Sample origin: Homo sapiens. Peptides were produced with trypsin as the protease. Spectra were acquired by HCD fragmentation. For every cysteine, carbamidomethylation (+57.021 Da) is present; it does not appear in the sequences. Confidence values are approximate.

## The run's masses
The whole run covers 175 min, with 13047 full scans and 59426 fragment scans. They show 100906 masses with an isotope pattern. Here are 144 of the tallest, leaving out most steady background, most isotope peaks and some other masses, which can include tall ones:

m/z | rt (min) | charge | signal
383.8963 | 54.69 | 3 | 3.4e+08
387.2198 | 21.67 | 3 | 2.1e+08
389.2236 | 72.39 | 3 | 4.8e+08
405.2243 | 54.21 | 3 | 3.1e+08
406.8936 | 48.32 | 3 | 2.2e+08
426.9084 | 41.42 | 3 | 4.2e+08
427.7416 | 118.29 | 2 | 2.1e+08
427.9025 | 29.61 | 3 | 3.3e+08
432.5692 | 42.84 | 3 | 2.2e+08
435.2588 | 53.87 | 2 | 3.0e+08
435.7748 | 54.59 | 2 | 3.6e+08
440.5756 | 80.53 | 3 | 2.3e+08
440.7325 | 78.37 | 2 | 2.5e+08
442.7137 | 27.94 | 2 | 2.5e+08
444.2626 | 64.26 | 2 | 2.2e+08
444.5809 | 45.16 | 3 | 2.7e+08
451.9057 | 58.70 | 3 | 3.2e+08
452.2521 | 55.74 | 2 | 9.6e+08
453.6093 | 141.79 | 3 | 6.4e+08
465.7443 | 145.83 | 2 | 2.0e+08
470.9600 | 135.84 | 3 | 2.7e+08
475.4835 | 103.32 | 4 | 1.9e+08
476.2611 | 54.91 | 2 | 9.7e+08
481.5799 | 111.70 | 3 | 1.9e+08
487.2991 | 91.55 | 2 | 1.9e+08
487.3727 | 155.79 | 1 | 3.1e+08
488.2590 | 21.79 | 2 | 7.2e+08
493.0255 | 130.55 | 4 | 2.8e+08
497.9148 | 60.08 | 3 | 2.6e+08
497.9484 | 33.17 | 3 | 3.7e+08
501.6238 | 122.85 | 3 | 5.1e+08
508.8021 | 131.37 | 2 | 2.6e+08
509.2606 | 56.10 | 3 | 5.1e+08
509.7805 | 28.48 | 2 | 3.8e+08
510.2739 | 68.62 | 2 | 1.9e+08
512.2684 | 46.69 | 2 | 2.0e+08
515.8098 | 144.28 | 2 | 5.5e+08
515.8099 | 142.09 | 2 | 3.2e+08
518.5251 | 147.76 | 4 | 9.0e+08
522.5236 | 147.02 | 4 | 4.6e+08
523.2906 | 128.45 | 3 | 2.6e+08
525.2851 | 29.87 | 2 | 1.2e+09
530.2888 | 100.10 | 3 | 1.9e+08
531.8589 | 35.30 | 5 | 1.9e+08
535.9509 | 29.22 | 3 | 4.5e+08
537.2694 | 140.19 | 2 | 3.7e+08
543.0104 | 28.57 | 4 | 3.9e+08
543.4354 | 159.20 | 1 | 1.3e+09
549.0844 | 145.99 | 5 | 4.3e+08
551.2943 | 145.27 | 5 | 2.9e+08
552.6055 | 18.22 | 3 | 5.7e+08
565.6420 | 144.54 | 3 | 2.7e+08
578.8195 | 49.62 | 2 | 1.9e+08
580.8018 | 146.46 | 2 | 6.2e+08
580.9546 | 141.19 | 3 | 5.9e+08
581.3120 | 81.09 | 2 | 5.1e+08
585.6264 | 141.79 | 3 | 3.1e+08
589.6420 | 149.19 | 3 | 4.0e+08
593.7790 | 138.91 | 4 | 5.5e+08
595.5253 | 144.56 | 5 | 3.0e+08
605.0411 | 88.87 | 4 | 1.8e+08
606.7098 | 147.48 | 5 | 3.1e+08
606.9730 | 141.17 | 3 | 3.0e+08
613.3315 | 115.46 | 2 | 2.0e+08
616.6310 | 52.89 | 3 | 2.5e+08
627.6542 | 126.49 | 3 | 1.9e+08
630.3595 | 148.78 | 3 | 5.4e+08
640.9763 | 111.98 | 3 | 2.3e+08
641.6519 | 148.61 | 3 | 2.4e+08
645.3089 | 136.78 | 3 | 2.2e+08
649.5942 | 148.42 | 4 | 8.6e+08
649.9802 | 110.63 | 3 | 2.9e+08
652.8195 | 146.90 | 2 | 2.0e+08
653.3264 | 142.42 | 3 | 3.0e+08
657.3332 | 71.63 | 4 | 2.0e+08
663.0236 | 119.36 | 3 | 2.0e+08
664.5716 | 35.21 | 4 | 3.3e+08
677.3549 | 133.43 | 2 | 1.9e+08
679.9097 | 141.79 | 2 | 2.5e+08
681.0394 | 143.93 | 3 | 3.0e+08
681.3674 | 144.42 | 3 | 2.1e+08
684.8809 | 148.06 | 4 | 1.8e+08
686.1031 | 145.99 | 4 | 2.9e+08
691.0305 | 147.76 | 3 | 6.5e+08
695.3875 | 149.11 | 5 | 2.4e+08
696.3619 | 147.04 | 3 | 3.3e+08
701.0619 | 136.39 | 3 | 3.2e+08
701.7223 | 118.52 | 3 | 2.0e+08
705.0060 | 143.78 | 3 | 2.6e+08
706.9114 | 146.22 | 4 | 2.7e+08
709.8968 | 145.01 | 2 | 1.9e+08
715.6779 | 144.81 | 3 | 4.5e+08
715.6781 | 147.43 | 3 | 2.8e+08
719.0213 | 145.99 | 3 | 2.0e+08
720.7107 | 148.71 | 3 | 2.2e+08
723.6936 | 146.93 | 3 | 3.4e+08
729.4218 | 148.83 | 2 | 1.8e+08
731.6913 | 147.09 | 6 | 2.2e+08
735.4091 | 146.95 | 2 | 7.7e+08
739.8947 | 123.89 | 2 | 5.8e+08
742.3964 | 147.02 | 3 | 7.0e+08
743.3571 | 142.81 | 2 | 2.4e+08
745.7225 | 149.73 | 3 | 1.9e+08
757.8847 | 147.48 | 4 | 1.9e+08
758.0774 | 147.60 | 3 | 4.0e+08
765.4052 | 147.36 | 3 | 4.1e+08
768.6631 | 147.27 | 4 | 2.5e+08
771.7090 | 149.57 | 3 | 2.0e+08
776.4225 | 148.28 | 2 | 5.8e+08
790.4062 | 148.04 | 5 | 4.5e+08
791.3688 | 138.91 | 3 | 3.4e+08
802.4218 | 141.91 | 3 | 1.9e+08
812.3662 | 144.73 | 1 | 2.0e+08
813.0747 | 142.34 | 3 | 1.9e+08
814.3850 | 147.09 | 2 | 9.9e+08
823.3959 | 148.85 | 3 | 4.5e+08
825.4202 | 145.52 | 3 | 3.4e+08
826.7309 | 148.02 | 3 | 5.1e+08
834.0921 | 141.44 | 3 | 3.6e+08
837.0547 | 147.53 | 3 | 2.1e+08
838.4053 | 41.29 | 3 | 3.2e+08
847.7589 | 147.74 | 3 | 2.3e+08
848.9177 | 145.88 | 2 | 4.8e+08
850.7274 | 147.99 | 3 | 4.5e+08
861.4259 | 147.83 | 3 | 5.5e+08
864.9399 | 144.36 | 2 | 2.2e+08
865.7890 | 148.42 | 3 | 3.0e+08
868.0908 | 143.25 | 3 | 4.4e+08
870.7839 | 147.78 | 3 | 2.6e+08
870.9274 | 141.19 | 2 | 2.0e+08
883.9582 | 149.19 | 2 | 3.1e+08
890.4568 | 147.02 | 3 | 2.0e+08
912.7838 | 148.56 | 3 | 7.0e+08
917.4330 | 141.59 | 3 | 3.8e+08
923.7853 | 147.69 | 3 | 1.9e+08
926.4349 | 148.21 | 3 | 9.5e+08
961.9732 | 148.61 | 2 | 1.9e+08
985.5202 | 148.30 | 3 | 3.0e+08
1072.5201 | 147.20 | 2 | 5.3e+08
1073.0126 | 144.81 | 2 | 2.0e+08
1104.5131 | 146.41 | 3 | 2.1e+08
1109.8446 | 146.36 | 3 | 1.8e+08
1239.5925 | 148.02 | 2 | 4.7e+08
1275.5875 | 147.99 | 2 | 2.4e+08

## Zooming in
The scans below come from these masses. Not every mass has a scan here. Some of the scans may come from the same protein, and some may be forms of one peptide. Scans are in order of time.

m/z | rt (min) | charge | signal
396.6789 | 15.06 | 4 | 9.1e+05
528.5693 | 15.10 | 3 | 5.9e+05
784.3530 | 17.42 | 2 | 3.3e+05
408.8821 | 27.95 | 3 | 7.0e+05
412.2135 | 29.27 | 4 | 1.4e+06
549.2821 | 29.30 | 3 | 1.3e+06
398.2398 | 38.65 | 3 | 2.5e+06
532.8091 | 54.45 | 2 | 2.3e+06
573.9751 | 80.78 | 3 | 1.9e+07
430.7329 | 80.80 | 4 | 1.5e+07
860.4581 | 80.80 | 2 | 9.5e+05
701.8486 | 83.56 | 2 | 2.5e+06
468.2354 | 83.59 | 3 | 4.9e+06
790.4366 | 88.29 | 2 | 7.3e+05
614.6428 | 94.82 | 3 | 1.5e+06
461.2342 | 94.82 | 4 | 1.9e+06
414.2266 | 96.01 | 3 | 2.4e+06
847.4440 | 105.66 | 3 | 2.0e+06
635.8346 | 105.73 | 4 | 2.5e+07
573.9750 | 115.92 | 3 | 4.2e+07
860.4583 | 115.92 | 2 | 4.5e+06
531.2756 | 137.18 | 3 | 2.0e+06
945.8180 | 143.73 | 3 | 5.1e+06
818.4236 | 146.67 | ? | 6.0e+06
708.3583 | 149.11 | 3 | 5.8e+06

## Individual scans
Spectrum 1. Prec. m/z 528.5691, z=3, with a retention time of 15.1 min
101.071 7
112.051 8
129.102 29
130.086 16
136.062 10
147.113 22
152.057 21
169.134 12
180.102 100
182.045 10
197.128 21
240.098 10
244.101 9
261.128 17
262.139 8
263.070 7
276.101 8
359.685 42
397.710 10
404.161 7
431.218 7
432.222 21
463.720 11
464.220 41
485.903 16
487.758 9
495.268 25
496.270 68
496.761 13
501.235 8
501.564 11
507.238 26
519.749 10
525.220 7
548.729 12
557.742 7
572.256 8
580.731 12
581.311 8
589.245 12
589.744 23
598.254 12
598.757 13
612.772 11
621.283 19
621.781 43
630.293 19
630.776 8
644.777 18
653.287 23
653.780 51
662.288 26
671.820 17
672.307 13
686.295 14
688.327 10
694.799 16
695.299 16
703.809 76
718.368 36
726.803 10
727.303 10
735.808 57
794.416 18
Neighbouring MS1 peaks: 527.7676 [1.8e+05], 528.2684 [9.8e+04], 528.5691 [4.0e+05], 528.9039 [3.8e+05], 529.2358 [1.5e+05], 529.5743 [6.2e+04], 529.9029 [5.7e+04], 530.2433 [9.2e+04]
Labelled peaks:
- y1 +K, 147.113
- y2 +D, 262.139
- y4 +RY, 581.311
- y5 +H, 718.368
- y5++, 359.685
- y9++, 598.254
- y10++ +Q, 662.288
- y11++ +M[Oxidation], 735.808
- b2 +IM[Oxidation], 261.128
- y1-H2O, 129.102
- y1-NH3, 130.086
- y8-H2O++, 525.220
- y9-H2O++, 589.245
- y9-NH3++, 589.744
- y10-CH4SO++, 630.293
- y10-H2O++, 653.287
- y10-NH3++, 653.780
- y11-CH4SO++, 703.809
- y11-H2O++, 726.803
- y11-NH3++, 727.303
- b2-CH4SO, 197.128
- precursor-CH4SO+++, 507.238
- M[Oxidation]QQ internal, 404.161
- DHRY internal, 572.256
- imm. Q, 101.071
- y9++ isotope, 598.757
Best hit: IM[Oxidation]QQM[Oxidation]SDHRYDK (confident)
From: N(G),N(G)-dimethylarginine dimethylaminohydrolase 1 (DDAH1, O94760)

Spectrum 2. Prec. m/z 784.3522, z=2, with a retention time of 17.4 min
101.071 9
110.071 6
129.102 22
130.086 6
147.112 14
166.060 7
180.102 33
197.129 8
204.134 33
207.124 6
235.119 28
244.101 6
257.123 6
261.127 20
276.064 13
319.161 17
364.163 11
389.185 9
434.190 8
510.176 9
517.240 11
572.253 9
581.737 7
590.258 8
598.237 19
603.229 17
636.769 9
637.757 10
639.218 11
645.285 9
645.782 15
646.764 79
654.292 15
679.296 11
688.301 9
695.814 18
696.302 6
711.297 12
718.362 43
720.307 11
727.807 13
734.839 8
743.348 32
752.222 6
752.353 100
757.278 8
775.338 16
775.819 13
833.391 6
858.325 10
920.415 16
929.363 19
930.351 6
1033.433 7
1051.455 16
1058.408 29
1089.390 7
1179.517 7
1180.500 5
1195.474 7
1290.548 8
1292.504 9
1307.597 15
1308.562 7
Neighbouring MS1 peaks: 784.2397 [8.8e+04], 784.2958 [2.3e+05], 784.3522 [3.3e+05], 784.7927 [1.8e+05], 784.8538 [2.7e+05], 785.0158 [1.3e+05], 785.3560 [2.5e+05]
Compared with scan 1, the neutral mass is about 16.00 Da lighter. The peaks in common include scan 1's b2, y1 and y5. Shifted by that mass, divided by the ion's charge: scan 1's y9++ to 590.258, y10++ to 654.292, y11++ to 727.807.
Labelled peaks:
- y1 +K, 147.112
- y5, 718.362
- y6 +D, 833.391
- y7 +S, 920.415
- y8 +M, 1051.455
- y9 +Q, 1179.517
- y9++, 590.258
- y10 +Q, 1307.597
- y10++, 654.292
- y11++ +M[Oxidation], 727.807
- b2 +IM[Oxidation], 261.127
- b3 +Q, 389.185
- b4 +Q, 517.240
- b9++, 572.253
- b11++ +YD, 711.297
- y1-H2O, 129.102
- y1-NH3, 130.086
- y8-H2O, 1033.433
- y10-NH3, 1290.548
- y10-NH3++, 645.782
- y11-CH4SO++, 695.814
- b2-CH4SO, 197.129
- b10-NH3++, 645.285
- precursor-CH4SO++, 752.353
- precursor-H2O++, 775.338
- imm. Q, 101.071
- imm. H, 110.071
Best hit: IM[Oxidation]QQMSDHRYDK (confident)
From: N(G),N(G)-dimethylarginine dimethylaminohydrolase 1 (DDAH1, O94760)
Probably co-isolated: CDPHEATCYDDGK (2+, m/z 784.29): y2 204.134, b2 276.064, y3 319.161, y4 434.190, b4 510.176, b5 639.218, y6 757.278, y7 858.325, y8 929.363, y9 1058.408

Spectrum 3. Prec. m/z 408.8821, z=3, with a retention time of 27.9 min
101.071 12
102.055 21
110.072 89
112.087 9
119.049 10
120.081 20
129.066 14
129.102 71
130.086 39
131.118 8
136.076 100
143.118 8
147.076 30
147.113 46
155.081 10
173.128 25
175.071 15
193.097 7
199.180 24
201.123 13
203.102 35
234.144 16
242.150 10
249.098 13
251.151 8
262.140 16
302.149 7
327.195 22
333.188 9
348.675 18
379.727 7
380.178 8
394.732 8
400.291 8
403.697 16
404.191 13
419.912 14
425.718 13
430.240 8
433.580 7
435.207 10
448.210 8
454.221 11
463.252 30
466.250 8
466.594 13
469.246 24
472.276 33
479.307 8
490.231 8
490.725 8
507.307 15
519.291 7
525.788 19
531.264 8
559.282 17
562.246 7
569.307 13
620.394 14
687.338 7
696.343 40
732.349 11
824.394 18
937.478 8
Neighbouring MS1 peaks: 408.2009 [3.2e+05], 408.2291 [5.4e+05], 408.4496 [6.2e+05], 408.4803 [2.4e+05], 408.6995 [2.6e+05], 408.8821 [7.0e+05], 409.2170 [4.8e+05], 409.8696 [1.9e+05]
Labelled peaks:
- y4, 430.240
- y5 +E, 559.282
- y6 +H, 696.343
- y6++, 348.675
- y7 +Q, 824.394
- y8 +L, 937.478
- y8++, 469.246
- y9++ +I, 525.788
- y10++ +S, 569.307
- b2 +SS, 175.071
- y7-H2O++, 403.697
- y7-NH3++, 404.191
- a2, 147.076
- imm. Q, 101.071
- imm. E, 102.055
- imm. H, 110.072
- imm. R-NH3, 112.087
Best hit: SSILQHERPAS (confident)
From: Sorbin and SH3 domain-containing protein 2 (SORBS2, O94875)

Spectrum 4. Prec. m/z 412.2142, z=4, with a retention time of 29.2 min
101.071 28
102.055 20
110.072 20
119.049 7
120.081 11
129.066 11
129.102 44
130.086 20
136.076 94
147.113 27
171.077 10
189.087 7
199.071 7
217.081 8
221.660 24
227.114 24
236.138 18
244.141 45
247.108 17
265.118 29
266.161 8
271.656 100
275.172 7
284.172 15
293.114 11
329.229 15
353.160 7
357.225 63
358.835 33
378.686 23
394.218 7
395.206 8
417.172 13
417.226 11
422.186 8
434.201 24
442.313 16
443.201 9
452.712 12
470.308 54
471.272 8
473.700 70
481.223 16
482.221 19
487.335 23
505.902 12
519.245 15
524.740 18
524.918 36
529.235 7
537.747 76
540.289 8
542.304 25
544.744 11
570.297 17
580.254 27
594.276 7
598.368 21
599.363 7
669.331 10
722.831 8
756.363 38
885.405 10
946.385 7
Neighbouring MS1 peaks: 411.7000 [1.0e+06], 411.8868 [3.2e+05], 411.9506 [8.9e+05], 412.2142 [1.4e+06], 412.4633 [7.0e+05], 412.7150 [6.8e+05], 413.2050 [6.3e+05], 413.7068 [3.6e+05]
Labelled peaks:
- y1 +K, 147.113
- y2 +H, 284.172
- y4 +QQ, 540.289
- y5 +E, 669.331
- y6 +S, 756.363
- y6++, 378.686
- y7 +E, 885.405
- y8++ +Y, 524.740
- b2 +SR, 244.141
- b3 +I, 357.225
- b4 +L, 470.308
- b5 +Q, 598.368
- y1-H2O, 129.102
- y1-NH3, 130.086
- y2-H2O, 266.161
- y3-H2O, 394.218
- y3-NH3, 395.206
- y7-H2O++, 434.201
- y9-NH3++, 580.254
- b2-NH3, 227.114
- a3, 329.229
- a4, 442.313
- ES-CO internal, 189.087
- ES-H2O internal, 199.071
- ES internal, 217.081
- YE-CO internal, 265.118
- YE internal, 293.114
- imm. Q, 101.071
- imm. E, 102.055
- imm. H, 110.072
- imm. Y, 136.076
Best hit: SRILQYESEQQHK (confident)
From: Sorbin and SH3 domain-containing protein 2 (SORBS2, O94875)

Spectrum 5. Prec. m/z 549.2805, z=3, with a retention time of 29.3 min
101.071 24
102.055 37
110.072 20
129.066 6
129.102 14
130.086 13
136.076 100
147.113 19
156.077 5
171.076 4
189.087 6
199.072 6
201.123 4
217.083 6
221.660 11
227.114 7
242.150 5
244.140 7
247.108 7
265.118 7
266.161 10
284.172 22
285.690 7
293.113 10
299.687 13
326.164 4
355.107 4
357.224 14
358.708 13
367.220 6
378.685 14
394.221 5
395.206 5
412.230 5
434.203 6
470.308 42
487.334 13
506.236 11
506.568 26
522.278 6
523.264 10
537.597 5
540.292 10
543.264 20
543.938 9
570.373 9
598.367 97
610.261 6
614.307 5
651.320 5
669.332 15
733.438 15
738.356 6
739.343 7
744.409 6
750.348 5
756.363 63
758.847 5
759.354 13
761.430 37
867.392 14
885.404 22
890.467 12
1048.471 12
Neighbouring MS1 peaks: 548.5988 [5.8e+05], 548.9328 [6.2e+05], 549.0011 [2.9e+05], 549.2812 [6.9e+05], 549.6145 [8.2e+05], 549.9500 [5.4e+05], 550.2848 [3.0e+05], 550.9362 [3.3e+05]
The same neutral mass as scan 4, in a different charge state and at about the same time. Shared peaks include that scan's b5, y1, y2, y4, y5, y6, y6++ and y7.
Labelled peaks:
- y1 +K, 147.113
- y2 +H, 284.172
- y3 +Q, 412.230
- y4 +Q, 540.292
- y5 +E, 669.332
- y6 +S, 756.363
- y6++, 378.685
- y7 +E, 885.404
- y8 +Y, 1048.471
- b2 +SR, 244.140
- b3 +I, 357.224
- b4 +L, 470.308
- b5 +Q, 598.367
- b5++, 299.687
- b6 +Y, 761.430
- b7 +E, 890.467
- y1-H2O, 129.102
- y1-NH3, 130.086
- y2-H2O, 266.161
- y3-H2O, 394.221
- y3-NH3, 395.206
- y4-H2O, 522.278
- y4-NH3, 523.264
- y5-H2O, 651.320
- y5-H2O++, 326.164
- y6-H2O, 738.356
- y6-NH3, 739.343
- y7-H2O, 867.392
- y7-H2O++, 434.203
- b2-NH3, 227.114
- b6-NH3, 744.409
- a5, 570.373
- a6, 733.438
- ES-CO internal, 189.087
- ES-H2O internal, 199.072
- ES internal, 217.083
- LQ internal, 242.150
- YE-CO internal, 265.118
- YE internal, 293.113
- imm. Q, 101.071
- imm. E, 102.055
- imm. H, 110.072
- imm. Y, 136.076
Best hit: SRILQYESEQQHK (confident)
From: Sorbin and SH3 domain-containing protein 2 (SORBS2, O94875)

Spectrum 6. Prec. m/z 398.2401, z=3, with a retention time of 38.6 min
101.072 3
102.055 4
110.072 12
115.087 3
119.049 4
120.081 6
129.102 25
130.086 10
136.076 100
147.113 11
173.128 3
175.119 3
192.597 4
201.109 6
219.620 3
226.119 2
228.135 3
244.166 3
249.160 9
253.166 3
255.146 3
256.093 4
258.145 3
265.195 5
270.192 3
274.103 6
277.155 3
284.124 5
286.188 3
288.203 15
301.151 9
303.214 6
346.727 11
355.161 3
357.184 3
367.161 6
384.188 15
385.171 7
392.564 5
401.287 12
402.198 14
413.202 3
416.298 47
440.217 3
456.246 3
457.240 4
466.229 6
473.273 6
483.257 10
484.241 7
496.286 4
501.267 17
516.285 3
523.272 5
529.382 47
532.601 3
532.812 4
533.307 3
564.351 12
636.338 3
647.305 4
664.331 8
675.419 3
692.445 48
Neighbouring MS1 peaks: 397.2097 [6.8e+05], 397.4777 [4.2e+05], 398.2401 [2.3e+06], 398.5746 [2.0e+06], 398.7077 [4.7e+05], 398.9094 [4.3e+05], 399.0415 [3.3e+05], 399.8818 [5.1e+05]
Labelled peaks:
- y1 +K, 147.113
- y2 +R, 303.214
- y3 +L, 416.298
- y4 +I, 529.382
- y4++, 265.195
- y5 +Y, 692.445
- y5++, 346.727
- y9++, 532.812
- b3 +KGD, 301.151
- b4 +T, 402.198
- b5 +V, 501.267
- b6 +Y, 664.331
- y1-H2O, 129.102
- y1-NH3, 130.086
- y2-NH3, 286.188
- y5-NH3, 675.419
- b3-NH3, 284.124
- b4-H2O, 384.188
- b4-NH3, 385.171
- b4-H2O++, 192.597
- b5-H2O, 483.257
- b5-NH3, 484.241
- b6-NH3, 647.305
- a5, 473.273
- a6, 636.338
- precursor-NH3+++, 392.564
- YI-CO internal, 249.160
- GDT-H2O internal, 256.093
- LR internal, 270.192
- GDT internal, 274.103
- YI internal, 277.155
- imm. Y, 136.076
Best hit: KGDTVYILRK (confident)
From: Sorbin and SH3 domain-containing protein 2 (SORBS2, O94875)

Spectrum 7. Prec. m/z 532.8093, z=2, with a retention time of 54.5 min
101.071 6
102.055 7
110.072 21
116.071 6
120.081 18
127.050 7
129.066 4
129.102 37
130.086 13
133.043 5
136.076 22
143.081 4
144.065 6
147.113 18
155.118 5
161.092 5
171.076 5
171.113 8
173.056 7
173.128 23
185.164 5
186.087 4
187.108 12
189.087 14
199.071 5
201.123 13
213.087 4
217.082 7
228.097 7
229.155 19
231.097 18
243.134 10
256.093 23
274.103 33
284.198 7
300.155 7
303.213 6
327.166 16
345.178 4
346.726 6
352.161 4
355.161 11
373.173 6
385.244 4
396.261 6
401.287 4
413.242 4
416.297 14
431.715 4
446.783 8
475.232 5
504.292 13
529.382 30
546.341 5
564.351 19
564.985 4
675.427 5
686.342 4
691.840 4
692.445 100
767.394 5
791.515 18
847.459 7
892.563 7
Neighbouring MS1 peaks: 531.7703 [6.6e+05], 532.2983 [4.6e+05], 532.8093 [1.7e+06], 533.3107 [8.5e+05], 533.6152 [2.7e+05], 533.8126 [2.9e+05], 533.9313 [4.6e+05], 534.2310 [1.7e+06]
Against scan 6, this peptide measures about 128.09 Da lighter. Shared peaks include that scan's y1, y2, y3, y4, y5 and y5++. Shifted by that mass: scan 6's b3 to 173.056 (b2 here), b4 to 274.103 (b3 here), b5 to 373.173 (b4 here).
Labelled peaks:
- y1 +K, 147.113
- y2 +R, 303.213
- y3 +L, 416.297
- y4 +I, 529.382
- y5 +Y, 692.445
- y5++, 346.726
- y6 +V, 791.515
- y6++, 396.261
- y7 +T, 892.563
- y7++, 446.783
- y8++ +D, 504.292
- b2 +GD, 173.056
- b3 +T, 274.103
- b4 +V, 373.173
- y1-H2O, 129.102
- y1-NH3, 130.086
- b3-H2O, 256.093
- b4-H2O, 355.161
- a4, 345.178
- TV-CO internal, 173.128
- DT-CO internal, 189.087
- DT-H2O internal, 199.071
- TV internal, 201.123
- DT internal, 217.082
- YILR internal, 546.341
- imm. Y, 136.076
Best hit: GDTVYILRK (confident)
From: Sorbin and SH3 domain-containing protein 2 (SORBS2, O94875)

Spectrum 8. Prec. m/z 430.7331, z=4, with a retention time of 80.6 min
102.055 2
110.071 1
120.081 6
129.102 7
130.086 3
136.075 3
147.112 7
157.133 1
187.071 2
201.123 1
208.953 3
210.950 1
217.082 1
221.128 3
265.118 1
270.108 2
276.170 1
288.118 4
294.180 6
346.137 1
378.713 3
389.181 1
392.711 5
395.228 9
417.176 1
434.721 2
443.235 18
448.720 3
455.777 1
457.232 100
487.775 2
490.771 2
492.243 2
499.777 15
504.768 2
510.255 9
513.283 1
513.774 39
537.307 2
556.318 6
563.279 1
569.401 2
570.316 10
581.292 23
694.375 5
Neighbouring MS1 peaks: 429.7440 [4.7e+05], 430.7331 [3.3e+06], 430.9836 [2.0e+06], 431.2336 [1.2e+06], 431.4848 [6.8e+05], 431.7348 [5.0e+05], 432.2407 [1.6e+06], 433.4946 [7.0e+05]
Labelled peaks:
- y1 +K, 147.112
- y2 +F, 294.180
- y3 +T, 395.228
- y4 +D, 510.255
- y5 +A, 581.292
- y6 +L, 694.375
- b7++, 392.711
- b8++ +E, 457.232
- b9++ +I, 513.774
- b10++ +L, 570.316
- y1-H2O, 129.102
- y1-NH3, 130.086
- y2-H2O, 276.170
- y4-H2O, 492.243
- y5-H2O, 563.279
- b8-NH3++, 448.720
- b9-H2O++, 504.768
- AD internal, 187.071
- DT internal, 217.082
- ADT-H2O internal, 270.108
- ADT internal, 288.118
- imm. E, 102.055
- imm. F, 120.081
Best hit: RTNQRGAEILADTFK (confident)
From: N(G),N(G)-dimethylarginine dimethylaminohydrolase 1 (DDAH1, O94760)

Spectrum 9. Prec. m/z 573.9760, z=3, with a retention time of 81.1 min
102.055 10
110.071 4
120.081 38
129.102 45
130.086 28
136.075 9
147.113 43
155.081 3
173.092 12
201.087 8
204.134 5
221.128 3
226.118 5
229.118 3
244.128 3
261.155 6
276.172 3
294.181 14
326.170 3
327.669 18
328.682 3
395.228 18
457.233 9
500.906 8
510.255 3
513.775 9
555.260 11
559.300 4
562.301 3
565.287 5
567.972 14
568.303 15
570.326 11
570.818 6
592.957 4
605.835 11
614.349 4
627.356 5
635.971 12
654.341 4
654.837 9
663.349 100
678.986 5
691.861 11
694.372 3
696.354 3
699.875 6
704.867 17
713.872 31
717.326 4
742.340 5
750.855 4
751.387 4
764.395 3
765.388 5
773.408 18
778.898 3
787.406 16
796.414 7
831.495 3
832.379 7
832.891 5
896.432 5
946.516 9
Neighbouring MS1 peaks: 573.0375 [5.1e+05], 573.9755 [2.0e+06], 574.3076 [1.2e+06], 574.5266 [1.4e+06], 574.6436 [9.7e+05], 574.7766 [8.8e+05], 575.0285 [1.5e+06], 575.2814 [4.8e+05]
Same neutral mass as scan 8, in a different charge state and at about the same time. Recurring here: scan 8's b8++, b9++, y1, y2, y3, y4 and y6.
Labelled peaks:
- y1 +K, 147.113
- y2 +F, 294.181
- y3 +T, 395.228
- y4 +D, 510.255
- y6 +LA, 694.372
- b5++, 328.682
- b8++ +GAE, 457.233
- b9++ +I, 513.775
- b11++ +LA, 605.835
- b12++ +D, 663.349
- b13++ +T, 713.872
- b14++ +F, 787.406
- y1-H2O, 129.102
- y1-NH3, 130.086
- y2-H2O, 276.172
- y14-H2O++, 773.408
- b6-NH3, 696.354
- b8-NH3, 896.432
- b12-H2O++, 654.341
- b12-NH3++, 654.837
- b13-H2O++, 704.867
- b14-NH3++, 778.898
- precursor-H2O+++, 567.972
- precursor-NH3+++, 568.303
- AE-CO internal, 173.092
- AE internal, 201.087
- imm. E, 102.055
- imm. F, 120.081
Best hit: RTNQRGAEILADTFK (confident)
From: N(G),N(G)-dimethylarginine dimethylaminohydrolase 1 (DDAH1, O94760)

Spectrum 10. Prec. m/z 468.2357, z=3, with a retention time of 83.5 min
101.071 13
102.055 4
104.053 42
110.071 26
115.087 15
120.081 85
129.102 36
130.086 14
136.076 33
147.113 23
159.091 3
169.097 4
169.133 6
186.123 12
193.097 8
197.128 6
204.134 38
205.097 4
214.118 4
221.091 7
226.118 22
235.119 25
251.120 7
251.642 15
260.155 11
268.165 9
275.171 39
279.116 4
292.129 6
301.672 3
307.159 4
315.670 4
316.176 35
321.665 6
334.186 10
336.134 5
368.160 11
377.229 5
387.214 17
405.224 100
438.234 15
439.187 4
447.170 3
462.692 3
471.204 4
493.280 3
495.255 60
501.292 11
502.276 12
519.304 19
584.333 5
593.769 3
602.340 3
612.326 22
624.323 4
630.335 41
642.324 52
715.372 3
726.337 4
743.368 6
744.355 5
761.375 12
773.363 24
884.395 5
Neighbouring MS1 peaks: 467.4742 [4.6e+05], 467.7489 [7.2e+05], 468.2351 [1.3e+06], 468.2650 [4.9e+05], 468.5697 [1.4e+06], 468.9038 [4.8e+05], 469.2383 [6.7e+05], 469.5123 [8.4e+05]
Labelled peaks:
- y1 +K, 147.113
- y2 +G, 204.134
- y3 +A, 275.171
- y4 +Y, 438.234
- y5 +G, 495.255
- y6 +F, 642.324
- y6++, 321.665
- y7 +M, 773.363
- b2 +HP, 235.119
- b3 +V, 334.186
- b4 +A, 405.224
- b5 +P, 502.276
- b5++, 251.642
- b6 +Q, 630.335
- b6++, 315.670
- b7 +M, 761.375
- y1-H2O, 129.102
- y1-NH3, 130.086
- y2-H2O, 186.123
- y8-NH3, 884.395
- b3-H2O, 316.176
- b4-H2O, 387.214
- b6-H2O, 612.326
- b6-NH3++, 307.159
- b7-H2O, 743.368
- b7-NH3, 744.355
- a4, 377.229
- a6, 602.340
- AP internal, 169.097
- PV-CO internal, 169.133
- GY-CO internal, 193.097
- PV internal, 197.128
- FG internal, 205.097
- GY internal, 221.091
- PQ internal, 226.118
- MF-CO internal, 251.120
- PVA internal, 268.165
- MF internal, 279.116
- GYA internal, 292.129
- MFG internal, 336.134
- FGY internal, 368.160
- PVAPQ internal, 493.280
- imm. Q, 101.071
- imm. M, 104.053
- imm. H, 110.071
- imm. F, 120.081
- imm. Y, 136.076
Best hit: HPVAPQMFGYAGK (confident)
From: Sterol carrier protein 2 (SCP2, P22307)

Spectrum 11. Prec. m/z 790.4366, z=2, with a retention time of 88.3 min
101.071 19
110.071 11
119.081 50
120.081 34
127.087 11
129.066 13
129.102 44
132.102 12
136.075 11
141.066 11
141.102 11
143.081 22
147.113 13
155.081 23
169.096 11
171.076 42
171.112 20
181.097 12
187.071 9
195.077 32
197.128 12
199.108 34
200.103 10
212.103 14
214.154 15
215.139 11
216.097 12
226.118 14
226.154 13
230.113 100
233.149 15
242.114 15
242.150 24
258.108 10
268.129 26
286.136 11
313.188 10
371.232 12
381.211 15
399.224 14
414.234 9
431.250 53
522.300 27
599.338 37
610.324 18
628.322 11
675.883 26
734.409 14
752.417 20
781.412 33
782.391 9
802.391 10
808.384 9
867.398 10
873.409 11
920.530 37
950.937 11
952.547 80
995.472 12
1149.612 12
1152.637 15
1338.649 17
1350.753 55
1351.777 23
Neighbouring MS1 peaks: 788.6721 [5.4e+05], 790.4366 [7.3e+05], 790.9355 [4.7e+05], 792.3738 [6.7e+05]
Labelled peaks:
- y1 +I, 132.102
- y2 +T, 233.149
- y4 +PT, 431.250
- y6 +PA, 599.338
- y9 +PKQ, 952.547
- y13, 1350.753
- y13++, 675.883
- b2 +TQ, 230.113
- b6, 628.322
- b11, 1149.612
- y2-H2O, 215.139
- b2-H2O, 212.103
- b6-H2O, 610.324
- PTS-H2O internal, 268.129
- PTS internal, 286.136
- PTSL internal, 399.224
- PKQPA internal, 522.300
- imm. Q, 101.071
Best hit: TQPTSLPKQPAPTTI (probable)
From: Microtubule-associated protein 4 (MAP4, P27816)

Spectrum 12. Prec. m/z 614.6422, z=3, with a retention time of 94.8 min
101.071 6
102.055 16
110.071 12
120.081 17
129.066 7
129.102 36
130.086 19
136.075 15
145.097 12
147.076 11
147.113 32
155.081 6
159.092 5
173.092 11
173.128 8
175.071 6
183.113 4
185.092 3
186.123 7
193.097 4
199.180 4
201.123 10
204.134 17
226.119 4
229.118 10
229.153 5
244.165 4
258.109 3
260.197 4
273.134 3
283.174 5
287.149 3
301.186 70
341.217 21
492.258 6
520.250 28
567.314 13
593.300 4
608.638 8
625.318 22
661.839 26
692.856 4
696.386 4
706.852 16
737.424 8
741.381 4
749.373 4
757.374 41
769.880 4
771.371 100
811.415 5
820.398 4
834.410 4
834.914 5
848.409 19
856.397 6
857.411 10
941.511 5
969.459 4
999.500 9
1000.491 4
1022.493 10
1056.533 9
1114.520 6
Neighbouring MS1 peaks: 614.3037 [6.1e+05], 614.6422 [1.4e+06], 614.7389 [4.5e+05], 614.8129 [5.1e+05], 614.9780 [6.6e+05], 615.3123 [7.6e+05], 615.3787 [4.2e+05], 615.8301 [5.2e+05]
Labelled peaks:
- y1 +K, 147.113
- y2 +G, 204.134
- y3 +P, 301.186
- y11++, 661.839
- y13++ +SE, 769.880
- b4, 520.250
- b10++, 625.318
- b11++ +Y, 706.852
- b12++ +E, 771.371
- b14++ +PG, 848.409
- y1-H2O, 129.102
- y1-NH3, 130.086
- y2-H2O, 186.123
- y3-H2O, 283.174
- b2-NH3, 287.149
- a4, 492.258
- precursor-H2O+++, 608.638
- PG internal, 155.081
- SI-CO internal, 173.128
- SI-H2O internal, 183.113
- SI internal, 201.123
- imm. E, 102.055
- imm. F, 120.081
- imm. Y, 136.075
Best hit: FRSEPRSIFEYEPGK (confident)
From: Sorbin and SH3 domain-containing protein 2 (SORBS2, O94875)
Probably co-isolated: TADGFAVPEPPK (2+, m/z 614.81): b2 173.092, y2 244.165, y3 341.217, y5 567.314, y9 941.511, y10 1056.533

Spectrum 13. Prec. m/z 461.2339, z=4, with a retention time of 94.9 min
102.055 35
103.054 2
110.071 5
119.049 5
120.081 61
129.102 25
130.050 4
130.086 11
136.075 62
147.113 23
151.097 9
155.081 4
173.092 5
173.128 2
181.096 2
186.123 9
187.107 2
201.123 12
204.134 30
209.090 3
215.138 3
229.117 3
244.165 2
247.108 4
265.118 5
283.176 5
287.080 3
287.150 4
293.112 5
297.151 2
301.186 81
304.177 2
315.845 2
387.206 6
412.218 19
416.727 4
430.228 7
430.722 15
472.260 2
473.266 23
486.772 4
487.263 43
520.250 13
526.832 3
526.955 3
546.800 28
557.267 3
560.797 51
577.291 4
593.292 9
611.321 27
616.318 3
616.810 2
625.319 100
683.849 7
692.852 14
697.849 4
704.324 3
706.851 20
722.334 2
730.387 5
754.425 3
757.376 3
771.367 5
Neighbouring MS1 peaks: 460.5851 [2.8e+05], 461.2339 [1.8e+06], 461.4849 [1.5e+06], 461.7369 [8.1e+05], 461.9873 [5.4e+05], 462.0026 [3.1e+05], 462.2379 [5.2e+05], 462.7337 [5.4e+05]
Same neutral mass as scan 12, in a different charge state and at about the same time. Recurring here: scan 12's b4, b10++, b11++, b12++, y1, y2 and y3.
Labelled peaks:
- y1 +K, 147.113
- y2 +G, 204.134
- y3 +P, 301.186
- y3++, 151.097
- y4 +E, 430.228
- y5 +Y, 593.292
- y5++, 297.151
- y6 +E, 722.334
- b2 +FR, 304.177
- b4 +SE, 520.250
- b6++ +PR, 387.206
- b7++ +S, 430.722
- b8++ +I, 487.263
- b9++ +F, 560.797
- b10++ +E, 625.319
- b11++ +Y, 706.851
- b12++ +E, 771.367
- y1-H2O, 129.102
- y1-NH3, 130.086
- y2-H2O, 186.123
- y2-NH3, 187.107
- y3-H2O, 283.176
- y4-H2O, 412.218
- y6-H2O, 704.324
- b2-NH3, 287.150
- b10-H2O++, 616.318
- b10-NH3++, 616.810
- b11-H2O++, 697.849
- PG internal, 155.081
- SI-CO internal, 173.128
- SI internal, 201.123
- EY-CO internal, 265.118
- EY internal, 293.112
- PRSIFE internal, 730.387
- imm. E, 102.055
- imm. F, 120.081
- imm. Y, 136.075
Best hit: FRSEPRSIFEYEPGK (confident)
From: Sorbin and SH3 domain-containing protein 2 (SORBS2, O94875)

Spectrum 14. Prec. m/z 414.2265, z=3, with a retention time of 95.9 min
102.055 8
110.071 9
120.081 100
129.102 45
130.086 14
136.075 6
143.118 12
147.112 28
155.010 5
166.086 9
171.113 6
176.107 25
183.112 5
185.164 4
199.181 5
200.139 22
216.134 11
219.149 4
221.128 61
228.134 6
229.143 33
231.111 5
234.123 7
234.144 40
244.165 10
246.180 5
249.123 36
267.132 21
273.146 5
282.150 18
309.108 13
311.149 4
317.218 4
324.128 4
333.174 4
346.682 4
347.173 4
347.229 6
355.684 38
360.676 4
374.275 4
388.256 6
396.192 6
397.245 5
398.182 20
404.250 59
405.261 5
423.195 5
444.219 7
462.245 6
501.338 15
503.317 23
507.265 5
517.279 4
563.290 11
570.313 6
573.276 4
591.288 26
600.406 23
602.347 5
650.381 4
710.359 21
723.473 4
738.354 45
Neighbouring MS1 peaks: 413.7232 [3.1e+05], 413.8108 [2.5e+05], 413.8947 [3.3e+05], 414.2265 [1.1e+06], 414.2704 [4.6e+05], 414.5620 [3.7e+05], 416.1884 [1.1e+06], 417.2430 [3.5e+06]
Labelled peaks:
- y1 +K, 147.112
- y2 +S, 234.144
- y3 +L, 347.229
- y4 +G, 404.250
- y5 +V, 503.317
- y6 +F, 650.381
- y10++, 570.313
- b4, 444.219
- b5 +F, 591.288
- b6 +F, 738.354
- y1-H2O, 129.102
- y1-NH3, 130.086
- y2-H2O, 216.134
- b5-H2O, 573.276
- b6-H2O++, 360.676
- a5, 563.290
- a6, 710.359
- imm. E, 102.055
- imm. F, 120.081
Best hit: TGREFFVGLSK (confident)
From: N(G),N(G)-dimethylarginine dimethylaminohydrolase 1 (DDAH1, O94760) (or a close relative)

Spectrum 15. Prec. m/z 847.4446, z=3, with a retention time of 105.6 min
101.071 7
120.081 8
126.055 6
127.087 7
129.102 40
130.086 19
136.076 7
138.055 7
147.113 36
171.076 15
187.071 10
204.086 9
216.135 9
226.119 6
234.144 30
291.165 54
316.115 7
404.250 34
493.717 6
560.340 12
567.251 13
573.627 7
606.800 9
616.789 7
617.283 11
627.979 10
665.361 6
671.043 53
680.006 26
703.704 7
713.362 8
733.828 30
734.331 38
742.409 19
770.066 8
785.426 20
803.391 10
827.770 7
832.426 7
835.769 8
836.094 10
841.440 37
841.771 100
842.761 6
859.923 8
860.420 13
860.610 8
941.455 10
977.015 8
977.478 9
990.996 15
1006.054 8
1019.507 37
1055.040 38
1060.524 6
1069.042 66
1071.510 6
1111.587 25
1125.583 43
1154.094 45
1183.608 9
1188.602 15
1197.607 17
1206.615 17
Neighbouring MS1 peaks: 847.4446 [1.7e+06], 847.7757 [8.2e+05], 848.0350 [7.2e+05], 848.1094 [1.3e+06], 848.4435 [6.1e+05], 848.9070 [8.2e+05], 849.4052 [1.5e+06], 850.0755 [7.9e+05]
Labelled peaks:
- y1 +K, 147.113
- y2 +S, 234.144
- y3 +G, 291.165
- y4 +L, 404.250
- y6 +GV, 560.340
- y18++, 1006.054
- y20+++ +VD, 742.409
- y21+++ +E, 785.426
- b2 +GE, 187.071
- b3 +E, 316.115
- b11++, 606.800
- b14++ +QHQ, 803.391
- b15++ +L, 859.923
- b16++ +Y, 941.455
- b17++ +V, 990.996
- b18++ +G, 1019.507
- b19++ +V, 1069.042
- b20++ +L, 1125.583
- b21++ +G, 1154.094
- b22++ +S, 1197.607
- y1-H2O, 129.102
- y1-NH3, 130.086
- y2-H2O, 216.135
- b19-NH3++, 1060.524
- b22-H2O++, 1188.602
- precursor-H2O+++, 841.440
- precursor-NH3+++, 841.771
- imm. Q, 101.071
- imm. Y, 136.076
- b15++ isotope, 860.420
Best hit: GEEVDVARAERQHQLYVGVLGSK (confident)
From: N(G),N(G)-dimethylarginine dimethylaminohydrolase 1 (DDAH1, O94760)

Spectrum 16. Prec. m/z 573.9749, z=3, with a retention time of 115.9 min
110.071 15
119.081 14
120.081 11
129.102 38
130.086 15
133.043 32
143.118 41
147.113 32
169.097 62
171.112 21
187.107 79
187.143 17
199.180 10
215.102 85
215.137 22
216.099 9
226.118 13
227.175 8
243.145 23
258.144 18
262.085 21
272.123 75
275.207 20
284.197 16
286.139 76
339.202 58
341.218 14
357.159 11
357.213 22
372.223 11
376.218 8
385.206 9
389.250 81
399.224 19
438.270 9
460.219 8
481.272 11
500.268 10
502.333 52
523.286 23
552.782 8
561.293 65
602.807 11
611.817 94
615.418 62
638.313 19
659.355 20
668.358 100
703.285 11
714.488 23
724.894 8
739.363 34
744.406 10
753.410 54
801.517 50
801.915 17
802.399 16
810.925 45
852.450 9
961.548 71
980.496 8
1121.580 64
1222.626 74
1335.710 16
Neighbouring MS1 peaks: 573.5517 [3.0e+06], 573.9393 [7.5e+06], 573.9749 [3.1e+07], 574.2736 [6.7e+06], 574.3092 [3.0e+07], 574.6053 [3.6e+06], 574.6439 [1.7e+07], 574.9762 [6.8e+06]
Labelled peaks:
- y1 +K, 147.113
- y2 +K, 275.207
- y3 +N, 389.250
- y4 +I, 502.333
- y5 +L, 615.418
- y6 +V, 714.488
- y7 +S, 801.517
- y8 +C, 961.548
- y9 +C, 1121.580
- y9++, 561.293
- y10 +T, 1222.626
- y10++, 611.817
- y11 +L, 1335.710
- y11++, 668.358
- y12++ +L, 724.894
- y13++ +G, 753.410
- y14++ +D, 810.925
- b2 +VD, 215.102
- b3 +G, 272.123
- b4 +L, 385.206
- y1-H2O, 129.102
- y1-NH3, 130.086
- y3-NH3, 372.223
- y9-NH3++, 552.782
- y10-H2O++, 602.807
- y11-H2O++, 659.355
- y13-H2O++, 744.406
- y14-H2O++, 801.915
- a2, 187.107
- a4, 357.213
- GL-CO internal, 143.118
- GL internal, 171.112
- LT-CO internal, 187.143
- LL-CO internal, 199.180
- LT internal, 215.137
- LL internal, 227.175
- NK internal, 243.145
- TC internal, 262.085
- GLL internal, 284.197
- DGL internal, 286.139
- LIN internal, 341.218
- DGLL internal, 399.224
- CSVL internal, 460.219
- imm. C(cam), 133.043
Best hit: VDGLLTCCSVLINKK (confident)
From: N(G),N(G)-dimethylarginine dimethylaminohydrolase 1 (DDAH1, O94760)

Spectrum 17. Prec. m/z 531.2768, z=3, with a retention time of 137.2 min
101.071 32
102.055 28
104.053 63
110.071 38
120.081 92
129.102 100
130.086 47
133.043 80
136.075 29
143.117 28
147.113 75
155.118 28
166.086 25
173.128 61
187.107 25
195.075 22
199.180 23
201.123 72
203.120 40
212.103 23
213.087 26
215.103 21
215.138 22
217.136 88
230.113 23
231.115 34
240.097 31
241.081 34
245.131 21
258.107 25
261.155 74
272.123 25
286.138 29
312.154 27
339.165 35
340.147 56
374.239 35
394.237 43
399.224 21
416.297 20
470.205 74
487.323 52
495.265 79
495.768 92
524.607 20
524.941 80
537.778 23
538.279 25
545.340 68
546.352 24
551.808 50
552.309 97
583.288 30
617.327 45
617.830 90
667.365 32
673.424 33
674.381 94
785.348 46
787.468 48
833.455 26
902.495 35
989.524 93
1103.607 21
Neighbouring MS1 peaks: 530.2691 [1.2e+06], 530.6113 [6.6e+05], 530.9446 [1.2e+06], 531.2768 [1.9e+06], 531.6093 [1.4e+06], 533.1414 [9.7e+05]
Against scan 16, this peptide measures about 128.09 Da lighter. Shared peaks include that scan's b2, b3 and y1. Shifted by that mass: scan 16's y3 to 261.155 (y2 here), y4 to 374.239 (y3 here), y5 to 487.323 (y4 here), y7 to 673.424 (y6 here), y8 to 833.455 (y7 here).
Labelled peaks:
- y1 +K, 147.113
- y2 +N, 261.155
- y3 +I, 374.239
- y4 +L, 487.323
- y6 +SV, 673.424
- y7 +C, 833.455
- b2 +VD, 215.103
- b3 +G, 272.123
- y1-H2O, 129.102
- y1-NH3, 130.086
- a2, 187.107
- imm. C(cam), 133.043
Best hit: VDGLLTCCSVLINK (probable)
From: N(G),N(G)-dimethylarginine dimethylaminohydrolase 1 (DDAH1, O94760)

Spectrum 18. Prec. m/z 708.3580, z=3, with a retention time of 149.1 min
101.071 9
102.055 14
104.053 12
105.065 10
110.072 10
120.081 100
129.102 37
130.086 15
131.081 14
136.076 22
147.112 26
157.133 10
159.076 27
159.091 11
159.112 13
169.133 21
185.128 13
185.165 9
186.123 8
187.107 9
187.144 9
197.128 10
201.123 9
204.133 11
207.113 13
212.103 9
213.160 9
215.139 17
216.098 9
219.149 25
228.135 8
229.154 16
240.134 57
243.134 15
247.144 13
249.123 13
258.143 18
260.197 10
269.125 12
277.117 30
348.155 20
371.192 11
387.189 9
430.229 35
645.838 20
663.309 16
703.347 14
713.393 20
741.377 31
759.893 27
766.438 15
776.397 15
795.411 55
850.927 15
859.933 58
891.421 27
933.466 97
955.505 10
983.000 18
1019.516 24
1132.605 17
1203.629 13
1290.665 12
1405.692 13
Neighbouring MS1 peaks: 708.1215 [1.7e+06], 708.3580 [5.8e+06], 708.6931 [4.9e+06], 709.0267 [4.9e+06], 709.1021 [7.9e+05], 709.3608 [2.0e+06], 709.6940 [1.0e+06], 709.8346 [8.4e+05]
Labelled peaks:
- y1 +K, 147.112
- y2 +I, 260.197
- y5 +CDQ, 663.309
- y6 +I, 776.397
- y7 +D, 891.421
- y8 +K, 1019.516
- y9 +L, 1132.605
- y10 +A, 1203.629
- y11 +S, 1290.665
- y11++, 645.838
- y12 +D, 1405.692
- y12++, 703.347
- y13++ +L, 759.893
- y14++ +A, 795.411
- y15++ +E, 859.933
- y16++ +F, 933.466
- y17++ +V, 983.000
- b2 +AS, 159.076
- b3 +V, 258.143
- y1-H2O, 129.102
- y1-NH3, 130.086
- y15-H2O++, 850.927
- b3-H2O, 240.134
- a2, 131.081
- AL-CO internal, 157.133
- SV-CO internal, 159.112
- AL internal, 185.128
- SV internal, 187.107
- VF-CO internal, 219.149
- VF internal, 247.144
- FE-CO internal, 249.123
- FE internal, 277.117
- FEA internal, 348.155
- ALDS internal, 387.189
- imm. Q, 101.071
- imm. E, 102.055
- imm. F, 120.081
Best hit: ASVFEALDSALKDICDQIK (confident)
From: Sorbin and SH3 domain-containing protein 2 (SORBS2, O94875)

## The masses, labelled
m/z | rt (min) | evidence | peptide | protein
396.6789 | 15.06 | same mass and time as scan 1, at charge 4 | IM[Oxidation]QQM[Oxidation]SDHRYDK | DDAH1
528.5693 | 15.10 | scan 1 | IM[Oxidation]QQM[Oxidation]SDHRYDK | DDAH1
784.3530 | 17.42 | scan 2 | IM[Oxidation]QQMSDHRYDK | DDAH1
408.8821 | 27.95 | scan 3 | SSILQHERPAS | SORBS2
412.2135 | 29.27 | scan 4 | SRILQYESEQQHK | SORBS2
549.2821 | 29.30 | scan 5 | SRILQYESEQQHK | SORBS2
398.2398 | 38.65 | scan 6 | KGDTVYILRK | SORBS2
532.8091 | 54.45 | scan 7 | GDTVYILRK | SORBS2
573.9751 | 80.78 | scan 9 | RTNQRGAEILADTFK | DDAH1
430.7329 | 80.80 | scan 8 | RTNQRGAEILADTFK | DDAH1
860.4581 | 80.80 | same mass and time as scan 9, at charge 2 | RTNQRGAEILADTFK | DDAH1
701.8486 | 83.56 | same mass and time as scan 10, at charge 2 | HPVAPQMFGYAGK | SCP2
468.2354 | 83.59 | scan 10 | HPVAPQMFGYAGK | SCP2
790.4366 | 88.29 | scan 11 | TQPTSLPKQPAPTTI | MAP4
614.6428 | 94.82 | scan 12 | FRSEPRSIFEYEPGK | SORBS2
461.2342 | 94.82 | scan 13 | FRSEPRSIFEYEPGK | SORBS2
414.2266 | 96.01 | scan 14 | TGREFFVGLSK | DDAH1 (or a close relative)
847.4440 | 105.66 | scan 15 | GEEVDVARAERQHQLYVGVLGSK | DDAH1
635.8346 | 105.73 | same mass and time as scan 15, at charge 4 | GEEVDVARAERQHQLYVGVLGSK | DDAH1
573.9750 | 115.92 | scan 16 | VDGLLTCCSVLINKK | DDAH1
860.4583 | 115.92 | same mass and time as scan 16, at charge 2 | VDGLLTCCSVLINKK | DDAH1
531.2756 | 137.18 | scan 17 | VDGLLTCCSVLINK | DDAH1
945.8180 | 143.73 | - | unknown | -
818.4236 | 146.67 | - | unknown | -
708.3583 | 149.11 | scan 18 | ASVFEALDSALKDICDQIK | SORBS2

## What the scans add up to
- Scans 1, 2, 8, 9, 14, 15, 16 and 17: 6 peptides of N(G),N(G)-dimethylarginine dimethylaminohydrolase 1 (DDAH1, O94760). These scans cover residues 35-57, 134-159, 200-211 and 268-282 of its 285 residues. 1 of the peptides could also come from a close relative.
- Scans 3, 4, 5, 6, 7, 12, 13 and 18: 6 peptides of Sorbin and SH3 domain-containing protein 2 (SORBS2, O94875). These scans cover residues 205-230, 475-487, 725-743 and 886-895 of its 1100 residues.